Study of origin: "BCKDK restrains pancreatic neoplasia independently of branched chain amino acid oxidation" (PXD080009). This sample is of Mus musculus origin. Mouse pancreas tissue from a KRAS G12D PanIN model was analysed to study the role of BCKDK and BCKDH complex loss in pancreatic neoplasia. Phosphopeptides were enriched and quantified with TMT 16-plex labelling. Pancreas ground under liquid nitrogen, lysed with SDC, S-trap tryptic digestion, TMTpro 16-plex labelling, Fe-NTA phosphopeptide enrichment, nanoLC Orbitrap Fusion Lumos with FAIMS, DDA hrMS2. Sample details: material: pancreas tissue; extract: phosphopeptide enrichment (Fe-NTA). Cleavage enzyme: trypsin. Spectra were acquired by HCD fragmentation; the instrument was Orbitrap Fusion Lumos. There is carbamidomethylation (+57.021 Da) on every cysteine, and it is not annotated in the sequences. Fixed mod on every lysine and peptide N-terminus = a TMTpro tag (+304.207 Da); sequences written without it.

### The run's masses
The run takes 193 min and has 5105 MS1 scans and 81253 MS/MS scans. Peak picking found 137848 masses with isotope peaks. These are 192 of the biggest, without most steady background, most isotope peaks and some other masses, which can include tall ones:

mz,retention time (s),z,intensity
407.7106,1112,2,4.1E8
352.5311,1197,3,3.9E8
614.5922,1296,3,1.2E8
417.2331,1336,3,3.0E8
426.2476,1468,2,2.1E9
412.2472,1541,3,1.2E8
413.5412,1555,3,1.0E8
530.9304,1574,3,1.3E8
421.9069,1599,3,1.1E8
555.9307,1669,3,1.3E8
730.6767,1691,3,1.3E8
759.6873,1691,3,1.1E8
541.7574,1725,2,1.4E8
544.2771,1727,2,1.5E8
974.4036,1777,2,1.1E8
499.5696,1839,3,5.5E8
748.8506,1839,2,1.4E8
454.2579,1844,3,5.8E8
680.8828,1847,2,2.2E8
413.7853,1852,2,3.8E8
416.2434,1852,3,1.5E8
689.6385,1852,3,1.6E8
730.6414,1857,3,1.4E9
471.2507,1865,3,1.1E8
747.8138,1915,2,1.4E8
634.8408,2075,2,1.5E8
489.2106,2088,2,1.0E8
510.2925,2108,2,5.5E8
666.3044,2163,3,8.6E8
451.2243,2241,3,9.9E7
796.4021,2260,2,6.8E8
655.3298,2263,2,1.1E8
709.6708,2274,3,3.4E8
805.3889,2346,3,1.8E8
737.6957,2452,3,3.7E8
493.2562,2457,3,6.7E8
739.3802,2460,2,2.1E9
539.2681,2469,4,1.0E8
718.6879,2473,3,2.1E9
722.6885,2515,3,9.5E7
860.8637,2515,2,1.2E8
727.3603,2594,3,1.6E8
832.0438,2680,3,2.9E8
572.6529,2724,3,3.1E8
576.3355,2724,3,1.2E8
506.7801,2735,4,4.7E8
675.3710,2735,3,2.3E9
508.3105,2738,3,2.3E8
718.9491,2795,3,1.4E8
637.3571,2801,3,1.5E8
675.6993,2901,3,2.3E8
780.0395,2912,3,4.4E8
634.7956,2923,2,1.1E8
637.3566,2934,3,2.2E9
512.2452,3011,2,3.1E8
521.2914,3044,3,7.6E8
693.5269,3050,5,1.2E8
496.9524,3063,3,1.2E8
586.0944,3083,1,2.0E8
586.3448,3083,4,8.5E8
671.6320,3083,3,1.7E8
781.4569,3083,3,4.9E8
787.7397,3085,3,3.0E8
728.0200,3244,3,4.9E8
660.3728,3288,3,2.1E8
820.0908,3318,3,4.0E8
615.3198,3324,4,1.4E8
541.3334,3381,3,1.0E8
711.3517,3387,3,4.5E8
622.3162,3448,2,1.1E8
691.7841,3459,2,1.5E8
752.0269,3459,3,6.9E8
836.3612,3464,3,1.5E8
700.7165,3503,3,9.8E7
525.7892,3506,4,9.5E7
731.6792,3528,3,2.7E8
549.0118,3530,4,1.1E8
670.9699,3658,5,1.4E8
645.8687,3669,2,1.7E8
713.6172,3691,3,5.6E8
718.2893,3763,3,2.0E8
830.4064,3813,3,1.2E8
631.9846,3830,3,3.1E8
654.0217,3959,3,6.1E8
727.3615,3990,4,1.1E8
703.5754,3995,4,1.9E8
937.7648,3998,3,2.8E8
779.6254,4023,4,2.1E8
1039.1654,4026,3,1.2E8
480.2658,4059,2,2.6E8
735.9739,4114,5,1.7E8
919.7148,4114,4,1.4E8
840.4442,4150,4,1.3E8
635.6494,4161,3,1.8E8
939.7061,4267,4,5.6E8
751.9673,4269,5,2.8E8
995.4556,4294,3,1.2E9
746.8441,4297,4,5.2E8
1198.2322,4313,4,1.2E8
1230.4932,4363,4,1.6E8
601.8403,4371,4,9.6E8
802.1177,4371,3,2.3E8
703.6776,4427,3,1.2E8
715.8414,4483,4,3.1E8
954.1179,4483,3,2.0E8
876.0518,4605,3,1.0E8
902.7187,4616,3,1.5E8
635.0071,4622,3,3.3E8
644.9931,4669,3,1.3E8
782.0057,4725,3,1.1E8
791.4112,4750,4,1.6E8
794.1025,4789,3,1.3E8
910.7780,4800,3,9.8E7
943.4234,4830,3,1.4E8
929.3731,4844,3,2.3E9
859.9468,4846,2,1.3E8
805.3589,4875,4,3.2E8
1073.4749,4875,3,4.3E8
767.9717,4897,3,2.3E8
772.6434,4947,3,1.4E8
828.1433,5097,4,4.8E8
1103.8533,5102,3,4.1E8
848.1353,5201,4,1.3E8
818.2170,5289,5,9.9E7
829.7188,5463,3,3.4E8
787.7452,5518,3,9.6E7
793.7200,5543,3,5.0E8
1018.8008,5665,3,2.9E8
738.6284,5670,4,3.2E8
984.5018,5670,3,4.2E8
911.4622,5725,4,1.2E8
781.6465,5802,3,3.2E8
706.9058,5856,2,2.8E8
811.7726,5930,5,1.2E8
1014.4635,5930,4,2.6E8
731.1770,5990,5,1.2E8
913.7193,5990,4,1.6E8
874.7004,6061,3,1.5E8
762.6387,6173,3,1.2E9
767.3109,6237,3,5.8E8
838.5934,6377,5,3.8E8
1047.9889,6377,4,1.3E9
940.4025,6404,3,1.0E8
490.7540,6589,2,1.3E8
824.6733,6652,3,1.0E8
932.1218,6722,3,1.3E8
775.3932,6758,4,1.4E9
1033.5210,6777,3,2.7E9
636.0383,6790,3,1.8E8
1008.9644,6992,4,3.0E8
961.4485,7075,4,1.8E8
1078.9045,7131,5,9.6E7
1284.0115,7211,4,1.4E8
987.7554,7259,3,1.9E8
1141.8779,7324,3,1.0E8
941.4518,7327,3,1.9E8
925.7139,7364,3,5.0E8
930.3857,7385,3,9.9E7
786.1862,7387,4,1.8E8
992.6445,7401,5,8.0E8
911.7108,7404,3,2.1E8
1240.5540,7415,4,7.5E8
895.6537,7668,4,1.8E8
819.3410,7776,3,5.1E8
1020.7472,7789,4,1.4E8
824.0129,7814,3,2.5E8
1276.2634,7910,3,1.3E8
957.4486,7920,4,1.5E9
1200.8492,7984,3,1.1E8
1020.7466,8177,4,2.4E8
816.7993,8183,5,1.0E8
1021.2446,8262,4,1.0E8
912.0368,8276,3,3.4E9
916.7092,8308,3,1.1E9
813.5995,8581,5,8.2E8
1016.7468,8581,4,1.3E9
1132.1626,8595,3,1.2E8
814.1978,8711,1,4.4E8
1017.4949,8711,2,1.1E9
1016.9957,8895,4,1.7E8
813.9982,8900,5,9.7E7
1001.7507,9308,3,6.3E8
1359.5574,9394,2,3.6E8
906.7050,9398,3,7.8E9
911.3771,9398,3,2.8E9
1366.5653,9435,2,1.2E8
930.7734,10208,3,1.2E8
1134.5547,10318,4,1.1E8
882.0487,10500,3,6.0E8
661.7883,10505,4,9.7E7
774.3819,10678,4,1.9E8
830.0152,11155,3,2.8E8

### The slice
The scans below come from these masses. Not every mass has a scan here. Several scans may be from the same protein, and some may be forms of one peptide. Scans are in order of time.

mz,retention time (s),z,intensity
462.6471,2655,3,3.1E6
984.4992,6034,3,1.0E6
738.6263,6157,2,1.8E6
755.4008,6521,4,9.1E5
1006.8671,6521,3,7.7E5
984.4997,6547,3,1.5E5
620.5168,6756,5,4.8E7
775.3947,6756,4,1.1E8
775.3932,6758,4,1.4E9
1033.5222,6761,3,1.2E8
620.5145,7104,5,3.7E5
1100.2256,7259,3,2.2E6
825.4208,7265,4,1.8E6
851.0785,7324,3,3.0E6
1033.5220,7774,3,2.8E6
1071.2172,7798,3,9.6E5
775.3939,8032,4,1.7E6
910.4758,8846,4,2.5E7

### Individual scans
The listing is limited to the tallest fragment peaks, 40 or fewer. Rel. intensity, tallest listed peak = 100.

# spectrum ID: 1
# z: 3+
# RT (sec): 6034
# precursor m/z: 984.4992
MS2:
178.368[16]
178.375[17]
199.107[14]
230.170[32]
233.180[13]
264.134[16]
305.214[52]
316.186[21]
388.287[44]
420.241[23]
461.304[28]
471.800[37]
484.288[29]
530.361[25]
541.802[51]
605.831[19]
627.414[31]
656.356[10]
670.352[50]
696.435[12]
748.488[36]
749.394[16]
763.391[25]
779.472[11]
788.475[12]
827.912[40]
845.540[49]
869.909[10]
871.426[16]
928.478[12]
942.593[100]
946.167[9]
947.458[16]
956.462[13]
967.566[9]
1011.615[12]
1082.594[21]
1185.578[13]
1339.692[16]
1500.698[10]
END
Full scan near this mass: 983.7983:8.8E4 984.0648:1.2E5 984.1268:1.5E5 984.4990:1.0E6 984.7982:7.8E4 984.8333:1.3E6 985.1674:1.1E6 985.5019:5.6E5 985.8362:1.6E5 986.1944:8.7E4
Sequence: DKDDQEWES(ph)TSPPKPTV, probability 60%; else DKDDQEWESTS(ph)PPKPTV, probability 35%
These differ only in where the modification sits.
Protein: Death-associated protein 1 (Dap, Q91XC8)
Labelled peaks (best match): {"int PT": 199.107, "cleaved tag": 305.214, "y3": 316.186, "b1": 420.241, "y6 2+": 471.800, "b3 2+": 484.288, "int PK": 530.361, "b4 2+": 541.802, "b5 2+": 605.831, "int PPK": 627.414, "b6 2+": 670.352, "y4": 748.488, "b7 2+": 763.391, "b8 2+": 827.912, "y5": 845.540, "y12 2+": 871.426, "y6": 942.593, "b11-H3PO4 2+": 956.462, "b3": 967.566, "y7-H2O": 1011.615, "b4": 1082.594, "b6": 1339.692}

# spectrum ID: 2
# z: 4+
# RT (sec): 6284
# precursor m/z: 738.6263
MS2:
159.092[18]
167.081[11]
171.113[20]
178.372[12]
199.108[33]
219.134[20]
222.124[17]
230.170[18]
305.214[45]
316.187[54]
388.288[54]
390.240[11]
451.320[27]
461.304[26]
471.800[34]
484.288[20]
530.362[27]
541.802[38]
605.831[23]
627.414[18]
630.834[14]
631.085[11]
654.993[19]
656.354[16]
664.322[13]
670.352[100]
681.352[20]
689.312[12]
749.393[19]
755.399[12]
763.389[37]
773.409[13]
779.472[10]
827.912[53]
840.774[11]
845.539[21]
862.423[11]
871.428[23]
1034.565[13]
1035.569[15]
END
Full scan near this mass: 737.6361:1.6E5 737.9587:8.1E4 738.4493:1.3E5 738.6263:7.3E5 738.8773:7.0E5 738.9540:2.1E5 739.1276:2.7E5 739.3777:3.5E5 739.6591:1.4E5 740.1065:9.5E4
Sequence: DKDDQEWES(ph)TSPPKPTV, probability 75%; else DKDDQEWESTS(ph)PPKPTV, probability 20%
These differ only in where the modification sits.
Protein: Death-associated protein 1 (Dap, Q91XC8)
Labelled peaks (best match): {"imm W": 159.092, "int PT-CO": 171.113, "int PT": 199.108, "y2": 219.134, "cleaved tag": 305.214, "y3": 316.187, "y6 2+": 471.800, "b3 2+": 484.288, "int PK": 530.362, "b4 2+": 541.802, "b5 2+": 605.831, "int PPK": 627.414, "b6 2+": 670.352, "b7 2+": 763.389, "b8 2+": 827.912, "y5": 845.539, "b9-H3PO4 2+": 862.423, "y12 2+": 871.428}

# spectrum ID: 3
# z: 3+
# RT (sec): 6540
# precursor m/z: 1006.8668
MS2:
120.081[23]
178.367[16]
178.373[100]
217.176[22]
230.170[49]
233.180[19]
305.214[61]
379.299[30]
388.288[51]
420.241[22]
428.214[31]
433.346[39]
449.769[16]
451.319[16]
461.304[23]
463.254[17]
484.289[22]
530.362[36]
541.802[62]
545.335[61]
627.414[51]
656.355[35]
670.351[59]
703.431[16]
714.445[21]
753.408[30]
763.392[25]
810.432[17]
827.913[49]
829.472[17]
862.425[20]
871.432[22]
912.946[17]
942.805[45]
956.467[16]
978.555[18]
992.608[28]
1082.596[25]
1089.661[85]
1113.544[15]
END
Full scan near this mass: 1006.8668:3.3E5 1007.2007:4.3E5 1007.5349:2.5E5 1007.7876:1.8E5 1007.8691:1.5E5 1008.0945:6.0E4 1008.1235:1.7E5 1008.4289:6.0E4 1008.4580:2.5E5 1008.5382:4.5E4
Sequence: DKDDQEWESTSPPKPTVF, probability 99%
Protein: Death-associated protein 1 (Dap, Q91XC8)
Labelled peaks: {"imm F": 120.081, "cleaved tag": 305.214, "b1": 420.241, "y4": 463.254, "b3 2+": 484.289, "int PK": 530.362, "b4 2+": 541.802, "y7 2+": 545.335, "int PPK": 627.414, "b6 2+": 670.351, "int SPPK": 714.445, "b7 2+": 763.392, "b8 2+": 827.913, "b9-H2O 2+": 862.425, "b9 2+": 871.432, "b10-H2O 2+": 912.946, "b11-H2O 2+": 956.467, "y6": 992.608, "b4": 1082.596, "y7": 1089.661}

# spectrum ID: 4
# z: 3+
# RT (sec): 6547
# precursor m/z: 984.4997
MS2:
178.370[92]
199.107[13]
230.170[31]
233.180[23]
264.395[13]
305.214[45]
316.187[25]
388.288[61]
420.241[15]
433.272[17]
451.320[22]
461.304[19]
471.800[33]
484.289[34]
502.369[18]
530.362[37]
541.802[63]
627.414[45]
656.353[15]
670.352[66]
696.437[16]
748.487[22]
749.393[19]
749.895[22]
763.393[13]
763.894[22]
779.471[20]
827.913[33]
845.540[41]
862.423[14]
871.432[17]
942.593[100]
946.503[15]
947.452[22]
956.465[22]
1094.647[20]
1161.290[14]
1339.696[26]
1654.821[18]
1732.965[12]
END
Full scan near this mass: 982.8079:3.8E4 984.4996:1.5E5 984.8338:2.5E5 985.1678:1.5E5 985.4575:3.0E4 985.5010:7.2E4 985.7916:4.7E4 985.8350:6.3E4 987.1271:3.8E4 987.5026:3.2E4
Sequence: DKDDQEWESTS(ph)PPKPTV, probability 45%; else DKDDQEWES(ph)TSPPKPTV, probability 45%; else DKDDQEWEST(ph)SPPKPTV, probability 5%
These differ only in where the modification sits.
Protein: Death-associated protein 1 (Dap, Q91XC8)
Labelled peaks (best match): {"int PT": 199.107, "cleaved tag": 305.214, "y3": 316.187, "b1": 420.241, "y6 2+": 471.800, "b3 2+": 484.289, "int PK-CO": 502.369, "int PK": 530.362, "b4 2+": 541.802, "int PPK": 627.414, "b6 2+": 670.352, "y4": 748.487, "b7 2+": 763.393, "b7 2+ iso1": 763.894, "b8 2+": 827.913, "y5": 845.540, "b9-H2O 2+": 862.423, "b9 2+": 871.432, "y6": 942.593, "b11-H3PO4 2+": 956.465, "b6": 1339.696, "b8": 1654.821}

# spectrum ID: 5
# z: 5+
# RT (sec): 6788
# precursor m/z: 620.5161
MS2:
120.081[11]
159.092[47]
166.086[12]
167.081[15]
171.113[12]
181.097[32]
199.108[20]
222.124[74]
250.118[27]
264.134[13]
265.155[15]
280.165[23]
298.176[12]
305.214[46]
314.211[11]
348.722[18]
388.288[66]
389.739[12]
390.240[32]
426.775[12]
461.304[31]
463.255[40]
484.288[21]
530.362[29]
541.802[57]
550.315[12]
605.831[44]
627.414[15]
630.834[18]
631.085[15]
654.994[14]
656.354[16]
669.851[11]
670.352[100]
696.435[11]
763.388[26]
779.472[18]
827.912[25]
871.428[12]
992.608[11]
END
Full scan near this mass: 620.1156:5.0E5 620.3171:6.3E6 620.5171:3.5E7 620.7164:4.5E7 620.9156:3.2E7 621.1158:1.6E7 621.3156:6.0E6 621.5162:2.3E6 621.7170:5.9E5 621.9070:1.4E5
Against scan 3, this peptide measures about 79.97 Da heavier. Recurring here: that scan's b3 2+, b4 2+, b6 2+, b7 2+, b8 2+, b9 2+, y4 and y6.
Sequence: DKDDQEWESTS(ph)PPKPTVF, probability 90%; else DKDDQEWEST(ph)SPPKPTVF, probability 5%
These differ only in where the modification sits.
Protein: Death-associated protein 1 (Dap, Q91XC8)
Labelled peaks (best match): {"imm F": 120.081, "imm W": 159.092, "y1": 166.086, "int PT-CO": 171.113, "int PT-H2O": 181.097, "int PT": 199.108, "y2": 265.155, "int PTV-H2O": 280.165, "int PTV": 298.176, "cleaved tag": 305.214, "b2 2+": 426.775, "y4": 463.255, "b3 2+": 484.288, "int PK": 530.362, "b4 2+": 541.802, "b5 2+": 605.831, "int PPK": 627.414, "b6 2+": 670.352, "b7 2+": 763.388, "b8 2+": 827.912, "b9 2+": 871.428, "y6": 992.608}

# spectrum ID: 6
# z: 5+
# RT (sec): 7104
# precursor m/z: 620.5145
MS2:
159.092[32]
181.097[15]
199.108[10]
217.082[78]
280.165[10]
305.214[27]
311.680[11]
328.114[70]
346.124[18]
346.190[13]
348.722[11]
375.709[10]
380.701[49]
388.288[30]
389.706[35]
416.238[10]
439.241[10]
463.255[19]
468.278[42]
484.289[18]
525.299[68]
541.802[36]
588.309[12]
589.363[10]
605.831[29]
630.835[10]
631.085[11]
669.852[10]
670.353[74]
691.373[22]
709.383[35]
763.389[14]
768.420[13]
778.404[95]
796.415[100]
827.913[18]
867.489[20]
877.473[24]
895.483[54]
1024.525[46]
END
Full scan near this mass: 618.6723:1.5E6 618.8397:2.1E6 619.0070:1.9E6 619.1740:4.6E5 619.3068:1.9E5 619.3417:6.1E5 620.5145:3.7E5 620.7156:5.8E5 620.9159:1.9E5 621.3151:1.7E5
Same precursor as scan 5, but 5 min later. Recurring here: that scan's b3 2+, b4 2+, b5 2+, b6 2+, b7 2+, b8 2+ and y4.
Sequence: DKDDQEWESTS(ph)PPKPTVF, probability 55%; else DKDDQEWES(ph)TSPPKPTVF, probability 10%; else DKDDQEWEST(ph)SPPKPTVF, probability 5%; else something unlisted, probability 30%
These differ only in where the modification sits.
Protein: Death-associated protein 1 (Dap, Q91XC8), if the peptide is right
Labelled peaks (best match): {"imm W": 159.092, "cleaved tag": 305.214, "y4": 463.255, "b3 2+": 484.289, "b4 2+": 541.802, "b5 2+": 605.831, "b6 2+": 670.353, "b7 2+": 763.389, "b8 2+": 827.913}

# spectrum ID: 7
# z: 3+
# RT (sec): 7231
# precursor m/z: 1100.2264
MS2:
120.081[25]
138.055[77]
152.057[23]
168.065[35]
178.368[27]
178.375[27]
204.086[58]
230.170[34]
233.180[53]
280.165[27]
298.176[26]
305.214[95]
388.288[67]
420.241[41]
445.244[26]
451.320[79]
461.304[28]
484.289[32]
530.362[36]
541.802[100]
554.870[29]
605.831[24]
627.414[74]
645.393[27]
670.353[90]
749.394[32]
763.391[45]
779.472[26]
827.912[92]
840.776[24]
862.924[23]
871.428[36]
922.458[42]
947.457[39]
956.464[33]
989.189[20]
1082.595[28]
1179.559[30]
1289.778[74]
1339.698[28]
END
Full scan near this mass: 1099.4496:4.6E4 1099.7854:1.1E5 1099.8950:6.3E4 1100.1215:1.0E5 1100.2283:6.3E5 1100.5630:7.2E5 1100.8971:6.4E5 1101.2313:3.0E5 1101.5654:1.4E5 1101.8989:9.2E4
Against scan 5, the neutral mass is about 200.11 Da heavier. The peaks in common include that scan's b3 2+, b4 2+, b5 2+, b6 2+, b7 2+, b8 2+ and b9 2+.
Sequence: DKDDQEWESTS(ph)PPKPTVFIS, probability 70%; else DKDDQEWEST(ph)SPPKPTVFIS, probability 15%; else something unlisted, probability 15%
These differ only in where the modification sits.
Protein: Death-associated protein 1 (Dap, Q91XC8)
Labelled peaks (best match): {"imm F": 120.081, "int PTV-H2O": 280.165, "int PTV": 298.176, "cleaved tag": 305.214, "b1": 420.241, "int PTVF": 445.244, "b3 2+": 484.289, "int PK": 530.362, "b4 2+": 541.802, "b5 2+": 605.831, "int PPK": 627.414, "y9 2+": 645.393, "b6 2+": 670.353, "b7 2+": 763.391, "b8 2+": 827.912, "b9-NH3 2+": 862.924, "b9 2+": 871.428, "b11-H3PO4 2+": 956.464, "b4": 1082.595, "y9": 1289.778, "b6": 1339.698}

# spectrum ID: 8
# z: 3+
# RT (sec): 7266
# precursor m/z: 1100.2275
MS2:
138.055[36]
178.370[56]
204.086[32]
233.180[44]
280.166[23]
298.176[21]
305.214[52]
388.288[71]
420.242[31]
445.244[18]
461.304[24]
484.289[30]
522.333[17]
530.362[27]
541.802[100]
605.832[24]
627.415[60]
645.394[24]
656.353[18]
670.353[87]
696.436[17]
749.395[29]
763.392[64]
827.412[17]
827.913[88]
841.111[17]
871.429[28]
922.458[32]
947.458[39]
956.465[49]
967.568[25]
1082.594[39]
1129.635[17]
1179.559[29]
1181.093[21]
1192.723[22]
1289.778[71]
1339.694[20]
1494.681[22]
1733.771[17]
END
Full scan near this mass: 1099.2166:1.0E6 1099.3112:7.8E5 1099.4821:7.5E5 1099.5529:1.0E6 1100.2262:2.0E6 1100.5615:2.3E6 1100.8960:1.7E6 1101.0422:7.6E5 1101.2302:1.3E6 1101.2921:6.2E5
Against scan 5, the neutral mass is about 200.12 Da heavier. Recurring here: that scan's b3 2+, b4 2+, b5 2+, b6 2+, b7 2+, b8 2+ and b9 2+. Moved by the same mass: scan 5's y6 to 1192.723 (y8 here).
Sequence: DKDDQEWESTS(ph)PPKPTVFIS, probability 85%; else DKDDQEWEST(ph)SPPKPTVFIS, probability 10%
These differ only in where the modification sits.
Protein: Death-associated protein 1 (Dap, Q91XC8)
Labelled peaks (best match): {"int PTV-H2O": 280.166, "int PTV": 298.176, "cleaved tag": 305.214, "b1": 420.242, "int PTVF": 445.244, "b3 2+": 484.289, "int PK": 530.362, "b4 2+": 541.802, "b5 2+": 605.832, "int PPK": 627.415, "y9 2+": 645.394, "b6 2+": 670.353, "b7 2+": 763.392, "b8 2+": 827.913, "b9 2+": 871.429, "b11-H3PO4 2+": 956.465, "b3": 967.568, "b4": 1082.594, "y8": 1192.723, "y9": 1289.778, "b6": 1339.694}

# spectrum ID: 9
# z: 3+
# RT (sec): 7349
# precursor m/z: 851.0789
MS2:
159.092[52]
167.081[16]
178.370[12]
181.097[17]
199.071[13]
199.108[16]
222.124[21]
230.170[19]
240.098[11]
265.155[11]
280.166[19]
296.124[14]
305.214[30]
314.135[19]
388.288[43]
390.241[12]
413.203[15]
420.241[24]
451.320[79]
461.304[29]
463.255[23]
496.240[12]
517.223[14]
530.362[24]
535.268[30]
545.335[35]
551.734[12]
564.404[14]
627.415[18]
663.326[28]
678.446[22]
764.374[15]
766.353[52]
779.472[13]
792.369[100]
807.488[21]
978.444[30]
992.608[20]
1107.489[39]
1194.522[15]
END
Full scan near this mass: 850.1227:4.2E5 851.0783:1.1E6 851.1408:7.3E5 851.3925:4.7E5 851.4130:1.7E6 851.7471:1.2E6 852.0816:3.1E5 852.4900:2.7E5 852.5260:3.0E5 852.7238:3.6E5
Relative to scan 5, the neutral mass is about 547.33 Da lighter. The peaks in common include that scan's y2, y4 and y6.
Sequence: DDQEWESTS(ph)PPKPTVF, probability 90%; else DDQEWEST(ph)SPPKPTVF, probability 5%
These differ only in where the modification sits.
Protein: Death-associated protein 1 (Dap, Q91XC8)
Labelled peaks (best match): {"imm W": 159.092, "int PT-H2O": 181.097, "int PT": 199.108, "y2": 265.155, "cleaved tag": 305.214, "b1": 420.241, "y4": 463.255, "int PK": 530.362, "b2": 535.268, "y7 2+": 545.335, "int PPK": 627.415, "b3": 663.326, "a4": 764.374, "b4": 792.369, "b5": 978.444, "y6": 992.608, "b6": 1107.489, "b7": 1194.522}

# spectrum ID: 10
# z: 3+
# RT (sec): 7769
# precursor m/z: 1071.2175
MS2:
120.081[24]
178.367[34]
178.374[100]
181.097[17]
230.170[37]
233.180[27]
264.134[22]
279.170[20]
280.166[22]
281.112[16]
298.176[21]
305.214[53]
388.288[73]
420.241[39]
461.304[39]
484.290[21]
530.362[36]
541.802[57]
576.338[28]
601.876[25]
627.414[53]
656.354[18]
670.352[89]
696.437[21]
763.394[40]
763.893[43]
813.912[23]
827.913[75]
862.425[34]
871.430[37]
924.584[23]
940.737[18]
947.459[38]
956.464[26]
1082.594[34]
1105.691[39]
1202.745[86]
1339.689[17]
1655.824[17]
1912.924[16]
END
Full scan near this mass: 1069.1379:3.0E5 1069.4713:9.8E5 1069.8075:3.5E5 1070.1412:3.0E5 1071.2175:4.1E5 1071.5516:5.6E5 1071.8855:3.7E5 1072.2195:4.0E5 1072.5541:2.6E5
Relative to scan 8, the neutral mass is about 87.03 Da lighter. The peaks in common include that scan's b3 2+, b4, b4 2+, b6, b6 2+, b7 2+, b8 2+ and b9 2+. Shifted by that mass, divided by the ion's charge: that scan's y8 to 1105.691 (y7 here), y9 to 1202.745 (y8 here), y9 2+ to 601.876 (y8 2+ here).
Sequence: DKDDQEWESTS(ph)PPKPTVFI, probability 65%; else DKDDQEWES(ph)TSPPKPTVFI, probability 25%; else DKDDQEWEST(ph)SPPKPTVFI, probability 10%
These differ only in where the modification sits.
Protein: Death-associated protein 1 (Dap, Q91XC8)
Labelled peaks (best match): {"imm F": 120.081, "y2": 279.170, "int PTV-H2O": 280.166, "int PTV": 298.176, "cleaved tag": 305.214, "b1": 420.241, "b3 2+": 484.290, "int PK": 530.362, "b4 2+": 541.802, "y5": 576.338, "y8 2+": 601.876, "int PPK": 627.414, "b6 2+": 670.352, "b7 2+": 763.394, "b7 2+ iso1": 763.893, "b8 2+": 827.913, "b9-H2O 2+": 862.425, "b9 2+": 871.430, "int PPKPTV": 924.584, "b11-H3PO4 2+": 956.464, "b4": 1082.594, "y7": 1105.691, "y8": 1202.745, "b6": 1339.689}

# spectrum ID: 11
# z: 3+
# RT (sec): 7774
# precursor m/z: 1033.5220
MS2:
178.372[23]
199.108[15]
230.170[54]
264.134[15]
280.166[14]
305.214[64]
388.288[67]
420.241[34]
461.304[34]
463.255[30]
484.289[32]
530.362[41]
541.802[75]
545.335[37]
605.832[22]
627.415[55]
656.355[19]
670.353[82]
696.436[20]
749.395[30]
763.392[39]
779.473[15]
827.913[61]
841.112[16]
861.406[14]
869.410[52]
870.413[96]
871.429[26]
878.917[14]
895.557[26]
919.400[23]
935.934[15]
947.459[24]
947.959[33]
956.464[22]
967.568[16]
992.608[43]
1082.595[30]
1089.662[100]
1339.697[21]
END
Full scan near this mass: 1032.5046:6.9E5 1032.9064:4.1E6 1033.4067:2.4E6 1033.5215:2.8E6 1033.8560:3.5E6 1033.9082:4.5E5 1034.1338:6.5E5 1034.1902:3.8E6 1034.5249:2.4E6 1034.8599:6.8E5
Same neutral mass as scan 5, at another charge, but 16 min later. Shared peaks include scan 5's b4 2+, b5 2+, b6 2+, b7 2+, b8 2+, b9 2+, y4 and y6.
Sequence: DKDDQEWESTS(ph)PPKPTVF, probability 80%; else DKDDQEWEST(ph)SPPKPTVF, probability 10%
These differ only in where the modification sits.
Protein: Death-associated protein 1 (Dap, Q91XC8)
Labelled peaks (best match): {"int PT": 199.108, "cleaved tag": 305.214, "b1": 420.241, "y4": 463.255, "b3 2+": 484.289, "int PK": 530.362, "b4 2+": 541.802, "y7 2+": 545.335, "b5 2+": 605.832, "int PPK": 627.415, "b6 2+": 670.353, "b7 2+": 763.392, "b8 2+": 827.913, "b9 2+": 871.429, "y5": 895.557, "b11-H3PO4 2+": 956.464, "b3": 967.568, "y6": 992.608, "b4": 1082.595, "y7": 1089.662, "b6": 1339.697}

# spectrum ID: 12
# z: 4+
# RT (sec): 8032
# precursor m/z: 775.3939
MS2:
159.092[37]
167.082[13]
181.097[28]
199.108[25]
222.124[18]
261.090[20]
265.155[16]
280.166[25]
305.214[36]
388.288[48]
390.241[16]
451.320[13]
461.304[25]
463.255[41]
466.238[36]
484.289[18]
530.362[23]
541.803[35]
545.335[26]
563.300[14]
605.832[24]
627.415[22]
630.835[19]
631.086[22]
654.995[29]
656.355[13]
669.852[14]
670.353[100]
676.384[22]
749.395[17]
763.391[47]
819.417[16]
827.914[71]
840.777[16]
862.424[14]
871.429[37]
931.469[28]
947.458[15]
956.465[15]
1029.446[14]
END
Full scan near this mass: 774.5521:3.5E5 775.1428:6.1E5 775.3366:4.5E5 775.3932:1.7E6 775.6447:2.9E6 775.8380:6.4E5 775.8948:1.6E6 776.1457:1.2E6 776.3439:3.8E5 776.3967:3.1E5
Same neutral mass as scan 5, in a different charge state, but 21 min later. The peaks in common include that scan's b4 2+, b5 2+, b6 2+, b7 2+, b8 2+, b9 2+, y2 and y4.
Sequence: DKDDQEWESTS(ph)PPKPTVF, probability 75%; else DKDDQEWES(ph)TSPPKPTVF, probability 15%; else DKDDQEWEST(ph)SPPKPTVF, probability 5%
These differ only in where the modification sits.
Protein: Death-associated protein 1 (Dap, Q91XC8)
Labelled peaks (best match): {"imm W": 159.092, "int PT-H2O": 181.097, "int PT": 199.108, "y2": 265.155, "cleaved tag": 305.214, "y4": 463.255, "b3 2+": 484.289, "int PK": 530.362, "b4 2+": 541.803, "y7 2+": 545.335, "b5 2+": 605.832, "int PPK": 627.415, "b6 2+": 670.353, "b7 2+": 763.391, "b8 2+": 827.914, "b9-H2O 2+": 862.424, "b9 2+": 871.429, "b11-H3PO4 2+": 956.465}

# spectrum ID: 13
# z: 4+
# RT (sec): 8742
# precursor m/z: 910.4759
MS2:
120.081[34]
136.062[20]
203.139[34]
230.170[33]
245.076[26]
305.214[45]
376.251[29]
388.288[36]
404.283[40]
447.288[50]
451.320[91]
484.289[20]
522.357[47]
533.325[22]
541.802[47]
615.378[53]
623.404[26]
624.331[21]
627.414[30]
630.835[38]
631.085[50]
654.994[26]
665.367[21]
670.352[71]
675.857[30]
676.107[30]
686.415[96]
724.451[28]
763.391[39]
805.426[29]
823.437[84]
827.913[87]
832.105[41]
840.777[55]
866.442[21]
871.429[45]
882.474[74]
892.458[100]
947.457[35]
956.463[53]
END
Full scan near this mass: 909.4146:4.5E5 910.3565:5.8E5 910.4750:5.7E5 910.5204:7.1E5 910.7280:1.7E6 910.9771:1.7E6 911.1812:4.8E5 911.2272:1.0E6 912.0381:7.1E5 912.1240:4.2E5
Against scan 8, this peptide measures about 340.21 Da heavier. The peaks in common include that scan's b3 2+, b4 2+, b6 2+, b7 2+, b8 2+ and b9 2+.
Sequence: DKDDQEWESTS(ph)PPKPTVFISGVIA, probability 70%; else DKDDQEWEST(ph)SPPKPTVFISGVIA, probability 10%; else something unlisted, probability 20%
These differ only in where the modification sits.
Protein: Death-associated protein 1 (Dap, Q91XC8), if the peptide is right
Labelled peaks (best match): {"imm F": 120.081, "y2": 203.139, "cleaved tag": 305.214, "b3 2+": 484.289, "b4 2+": 541.802, "int PPK": 627.414, "b6 2+": 670.352, "b7 2+": 763.391, "b8 2+": 827.913, "b9 2+": 871.429, "b11-H3PO4 2+": 956.463}

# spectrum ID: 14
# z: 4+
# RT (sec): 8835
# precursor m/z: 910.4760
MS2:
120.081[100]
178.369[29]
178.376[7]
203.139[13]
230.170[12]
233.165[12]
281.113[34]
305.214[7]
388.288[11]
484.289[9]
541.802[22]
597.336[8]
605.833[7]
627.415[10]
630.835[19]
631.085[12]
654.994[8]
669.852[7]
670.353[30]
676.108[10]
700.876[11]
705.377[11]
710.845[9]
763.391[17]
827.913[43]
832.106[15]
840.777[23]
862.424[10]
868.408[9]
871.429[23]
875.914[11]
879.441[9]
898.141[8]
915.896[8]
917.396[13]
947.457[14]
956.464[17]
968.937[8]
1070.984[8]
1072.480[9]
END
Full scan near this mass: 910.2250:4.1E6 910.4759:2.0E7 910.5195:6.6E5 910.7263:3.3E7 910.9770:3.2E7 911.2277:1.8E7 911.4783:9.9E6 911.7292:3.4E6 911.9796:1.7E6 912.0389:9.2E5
Relative to scan 8, the neutral mass is about 340.21 Da heavier. Shared peaks include scan 8's b3 2+, b4 2+, b5 2+, b6 2+, b7 2+, b8 2+ and b9 2+.
Sequence: DKDDQEWESTS(ph)PPKPTVFISGVIA, probability 65%; else DKDDQEWES(ph)TSPPKPTVFISGVIA, probability 10%; else DKDDQEWEST(ph)SPPKPTVFISGVIA, probability 10%; else something unlisted, probability 15%
These differ only in where the modification sits.
Protein: Death-associated protein 1 (Dap, Q91XC8)
Labelled peaks (best match): {"imm F": 120.081, "y2": 203.139, "cleaved tag": 305.214, "b3 2+": 484.289, "b4 2+": 541.802, "b5 2+": 605.833, "int PPK": 627.415, "b6 2+": 670.353, "b7 2+": 763.391, "b8 2+": 827.913, "b9-H2O 2+": 862.424, "b9 2+": 871.429, "b14 3+": 879.441, "b11-H3PO4 2+": 956.464}

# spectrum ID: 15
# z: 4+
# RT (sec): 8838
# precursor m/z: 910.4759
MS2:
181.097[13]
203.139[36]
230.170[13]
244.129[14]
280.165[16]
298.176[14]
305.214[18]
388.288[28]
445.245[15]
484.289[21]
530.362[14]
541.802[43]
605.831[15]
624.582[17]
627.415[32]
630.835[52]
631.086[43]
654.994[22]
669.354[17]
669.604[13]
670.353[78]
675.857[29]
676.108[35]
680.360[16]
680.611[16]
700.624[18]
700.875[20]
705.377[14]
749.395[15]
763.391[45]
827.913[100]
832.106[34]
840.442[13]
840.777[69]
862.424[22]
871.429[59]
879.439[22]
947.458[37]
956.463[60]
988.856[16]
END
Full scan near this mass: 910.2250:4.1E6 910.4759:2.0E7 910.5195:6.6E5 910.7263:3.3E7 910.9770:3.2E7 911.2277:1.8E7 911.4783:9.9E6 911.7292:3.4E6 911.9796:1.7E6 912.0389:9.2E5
Compared with scan 8, the neutral mass is about 340.21 Da heavier. The peaks in common include that scan's b3 2+, b4 2+, b5 2+, b6 2+, b7 2+, b8 2+ and b9 2+.
Sequence: DKDDQEWESTS(ph)PPKPTVFISGVIA, probability 65%; else DKDDQEWES(ph)TSPPKPTVFISGVIA, probability 10%; else DKDDQEWEST(ph)SPPKPTVFISGVIA, probability 10%; else DKDDQEWESTSPPKPTVFIS(ph)GVIA, probability 5%; else something unlisted, probability 10%
These differ only in where the modification sits.
Protein: Death-associated protein 1 (Dap, Q91XC8)
Labelled peaks (best match): {"y2": 203.139, "int SGV": 244.129, "int PTV-H2O": 280.165, "int PTV": 298.176, "cleaved tag": 305.214, "int PTVF": 445.245, "b3 2+": 484.289, "int PK": 530.362, "b4 2+": 541.802, "b5 2+": 605.831, "int PPK": 627.415, "b6 2+": 670.353, "b7 2+": 763.391, "b8 2+": 827.913, "b9-H2O 2+": 862.424, "b9 2+": 871.429, "b14 3+": 879.439, "b11-H3PO4 2+": 956.463}

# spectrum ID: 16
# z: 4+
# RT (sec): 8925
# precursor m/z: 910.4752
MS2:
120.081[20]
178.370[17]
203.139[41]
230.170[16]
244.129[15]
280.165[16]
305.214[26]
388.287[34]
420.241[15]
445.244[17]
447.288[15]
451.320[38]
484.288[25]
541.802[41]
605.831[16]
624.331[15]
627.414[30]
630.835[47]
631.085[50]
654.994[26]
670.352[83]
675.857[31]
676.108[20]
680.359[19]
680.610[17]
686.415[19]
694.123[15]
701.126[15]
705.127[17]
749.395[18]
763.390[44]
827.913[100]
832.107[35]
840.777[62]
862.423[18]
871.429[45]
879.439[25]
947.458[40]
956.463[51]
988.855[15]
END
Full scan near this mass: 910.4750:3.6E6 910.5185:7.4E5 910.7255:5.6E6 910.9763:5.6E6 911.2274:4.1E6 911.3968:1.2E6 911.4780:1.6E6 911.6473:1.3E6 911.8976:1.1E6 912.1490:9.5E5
Relative to scan 8, this peptide measures about 340.21 Da heavier. The peaks in common include that scan's b1, b3 2+, b4 2+, b5 2+, b6 2+, b7 2+, b8 2+ and b9 2+.
Sequence: DKDDQEWESTS(ph)PPKPTVFISGVIA, probability 65%; else DKDDQEWES(ph)TSPPKPTVFISGVIA, probability 10%; else DKDDQEWEST(ph)SPPKPTVFISGVIA, probability 10%; else DKDDQEWESTSPPKPTVFIS(ph)GVIA, probability 5%; else something unlisted, probability 10%
These differ only in where the modification sits.
Protein: Death-associated protein 1 (Dap, Q91XC8)
Labelled peaks (best match): {"imm F": 120.081, "y2": 203.139, "int SGV": 244.129, "cleaved tag": 305.214, "b1": 420.241, "int PTVF": 445.244, "b3 2+": 484.288, "b4 2+": 541.802, "b5 2+": 605.831, "int PPK": 627.414, "b6 2+": 670.352, "b7 2+": 763.390, "b8 2+": 827.913, "b9-H2O 2+": 862.423, "b9 2+": 871.429, "b14 3+": 879.439, "b11-H3PO4 2+": 956.463}

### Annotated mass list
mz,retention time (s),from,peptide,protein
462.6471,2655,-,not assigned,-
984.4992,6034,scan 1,DKDDQEWES(ph)TSPPKPTV (site uncertain),Dap
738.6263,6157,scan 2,DKDDQEWES(ph)TSPPKPTV (site uncertain),Dap
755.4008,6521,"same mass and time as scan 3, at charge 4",DKDDQEWESTSPPKPTVF,Dap
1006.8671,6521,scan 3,DKDDQEWESTSPPKPTVF,Dap
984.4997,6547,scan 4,DKDDQEWESTS(ph)PPKPTV (site uncertain),Dap
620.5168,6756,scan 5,DKDDQEWESTS(ph)PPKPTVF (site uncertain),Dap
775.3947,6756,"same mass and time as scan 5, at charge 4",DKDDQEWESTS(ph)PPKPTVF (site uncertain),Dap
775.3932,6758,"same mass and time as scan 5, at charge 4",DKDDQEWESTS(ph)PPKPTVF (site uncertain),Dap
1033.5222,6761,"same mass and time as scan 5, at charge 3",DKDDQEWESTS(ph)PPKPTVF (site uncertain),Dap
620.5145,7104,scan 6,DKDDQEWESTS(ph)PPKPTVF (uncertain),"Dap, if the peptide is right"
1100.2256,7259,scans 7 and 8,DKDDQEWESTS(ph)PPKPTVFIS (site uncertain),Dap
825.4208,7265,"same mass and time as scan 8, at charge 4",DKDDQEWESTS(ph)PPKPTVFIS (site uncertain),Dap
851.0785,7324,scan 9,DDQEWESTS(ph)PPKPTVF (site uncertain),Dap
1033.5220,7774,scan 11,DKDDQEWESTS(ph)PPKPTVF (site uncertain),Dap
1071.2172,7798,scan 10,DKDDQEWESTS(ph)PPKPTVFI (site uncertain),Dap
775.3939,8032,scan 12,DKDDQEWESTS(ph)PPKPTVF (site uncertain),Dap
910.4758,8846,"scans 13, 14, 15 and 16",DKDDQEWESTS(ph)PPKPTVFISGVIA (uncertain),"Dap, if the peptide is right"

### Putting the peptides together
- Scans 1, 2, 3, 4, 5, 7, 8, 9, 10, 11, 12, 14, 15 and 16: 6 peptides of Death-associated protein 1 (Dap, Q91XC8). These scans cover residues 41-64 of its 102 residues. Scans 6 and 13 may belong here too.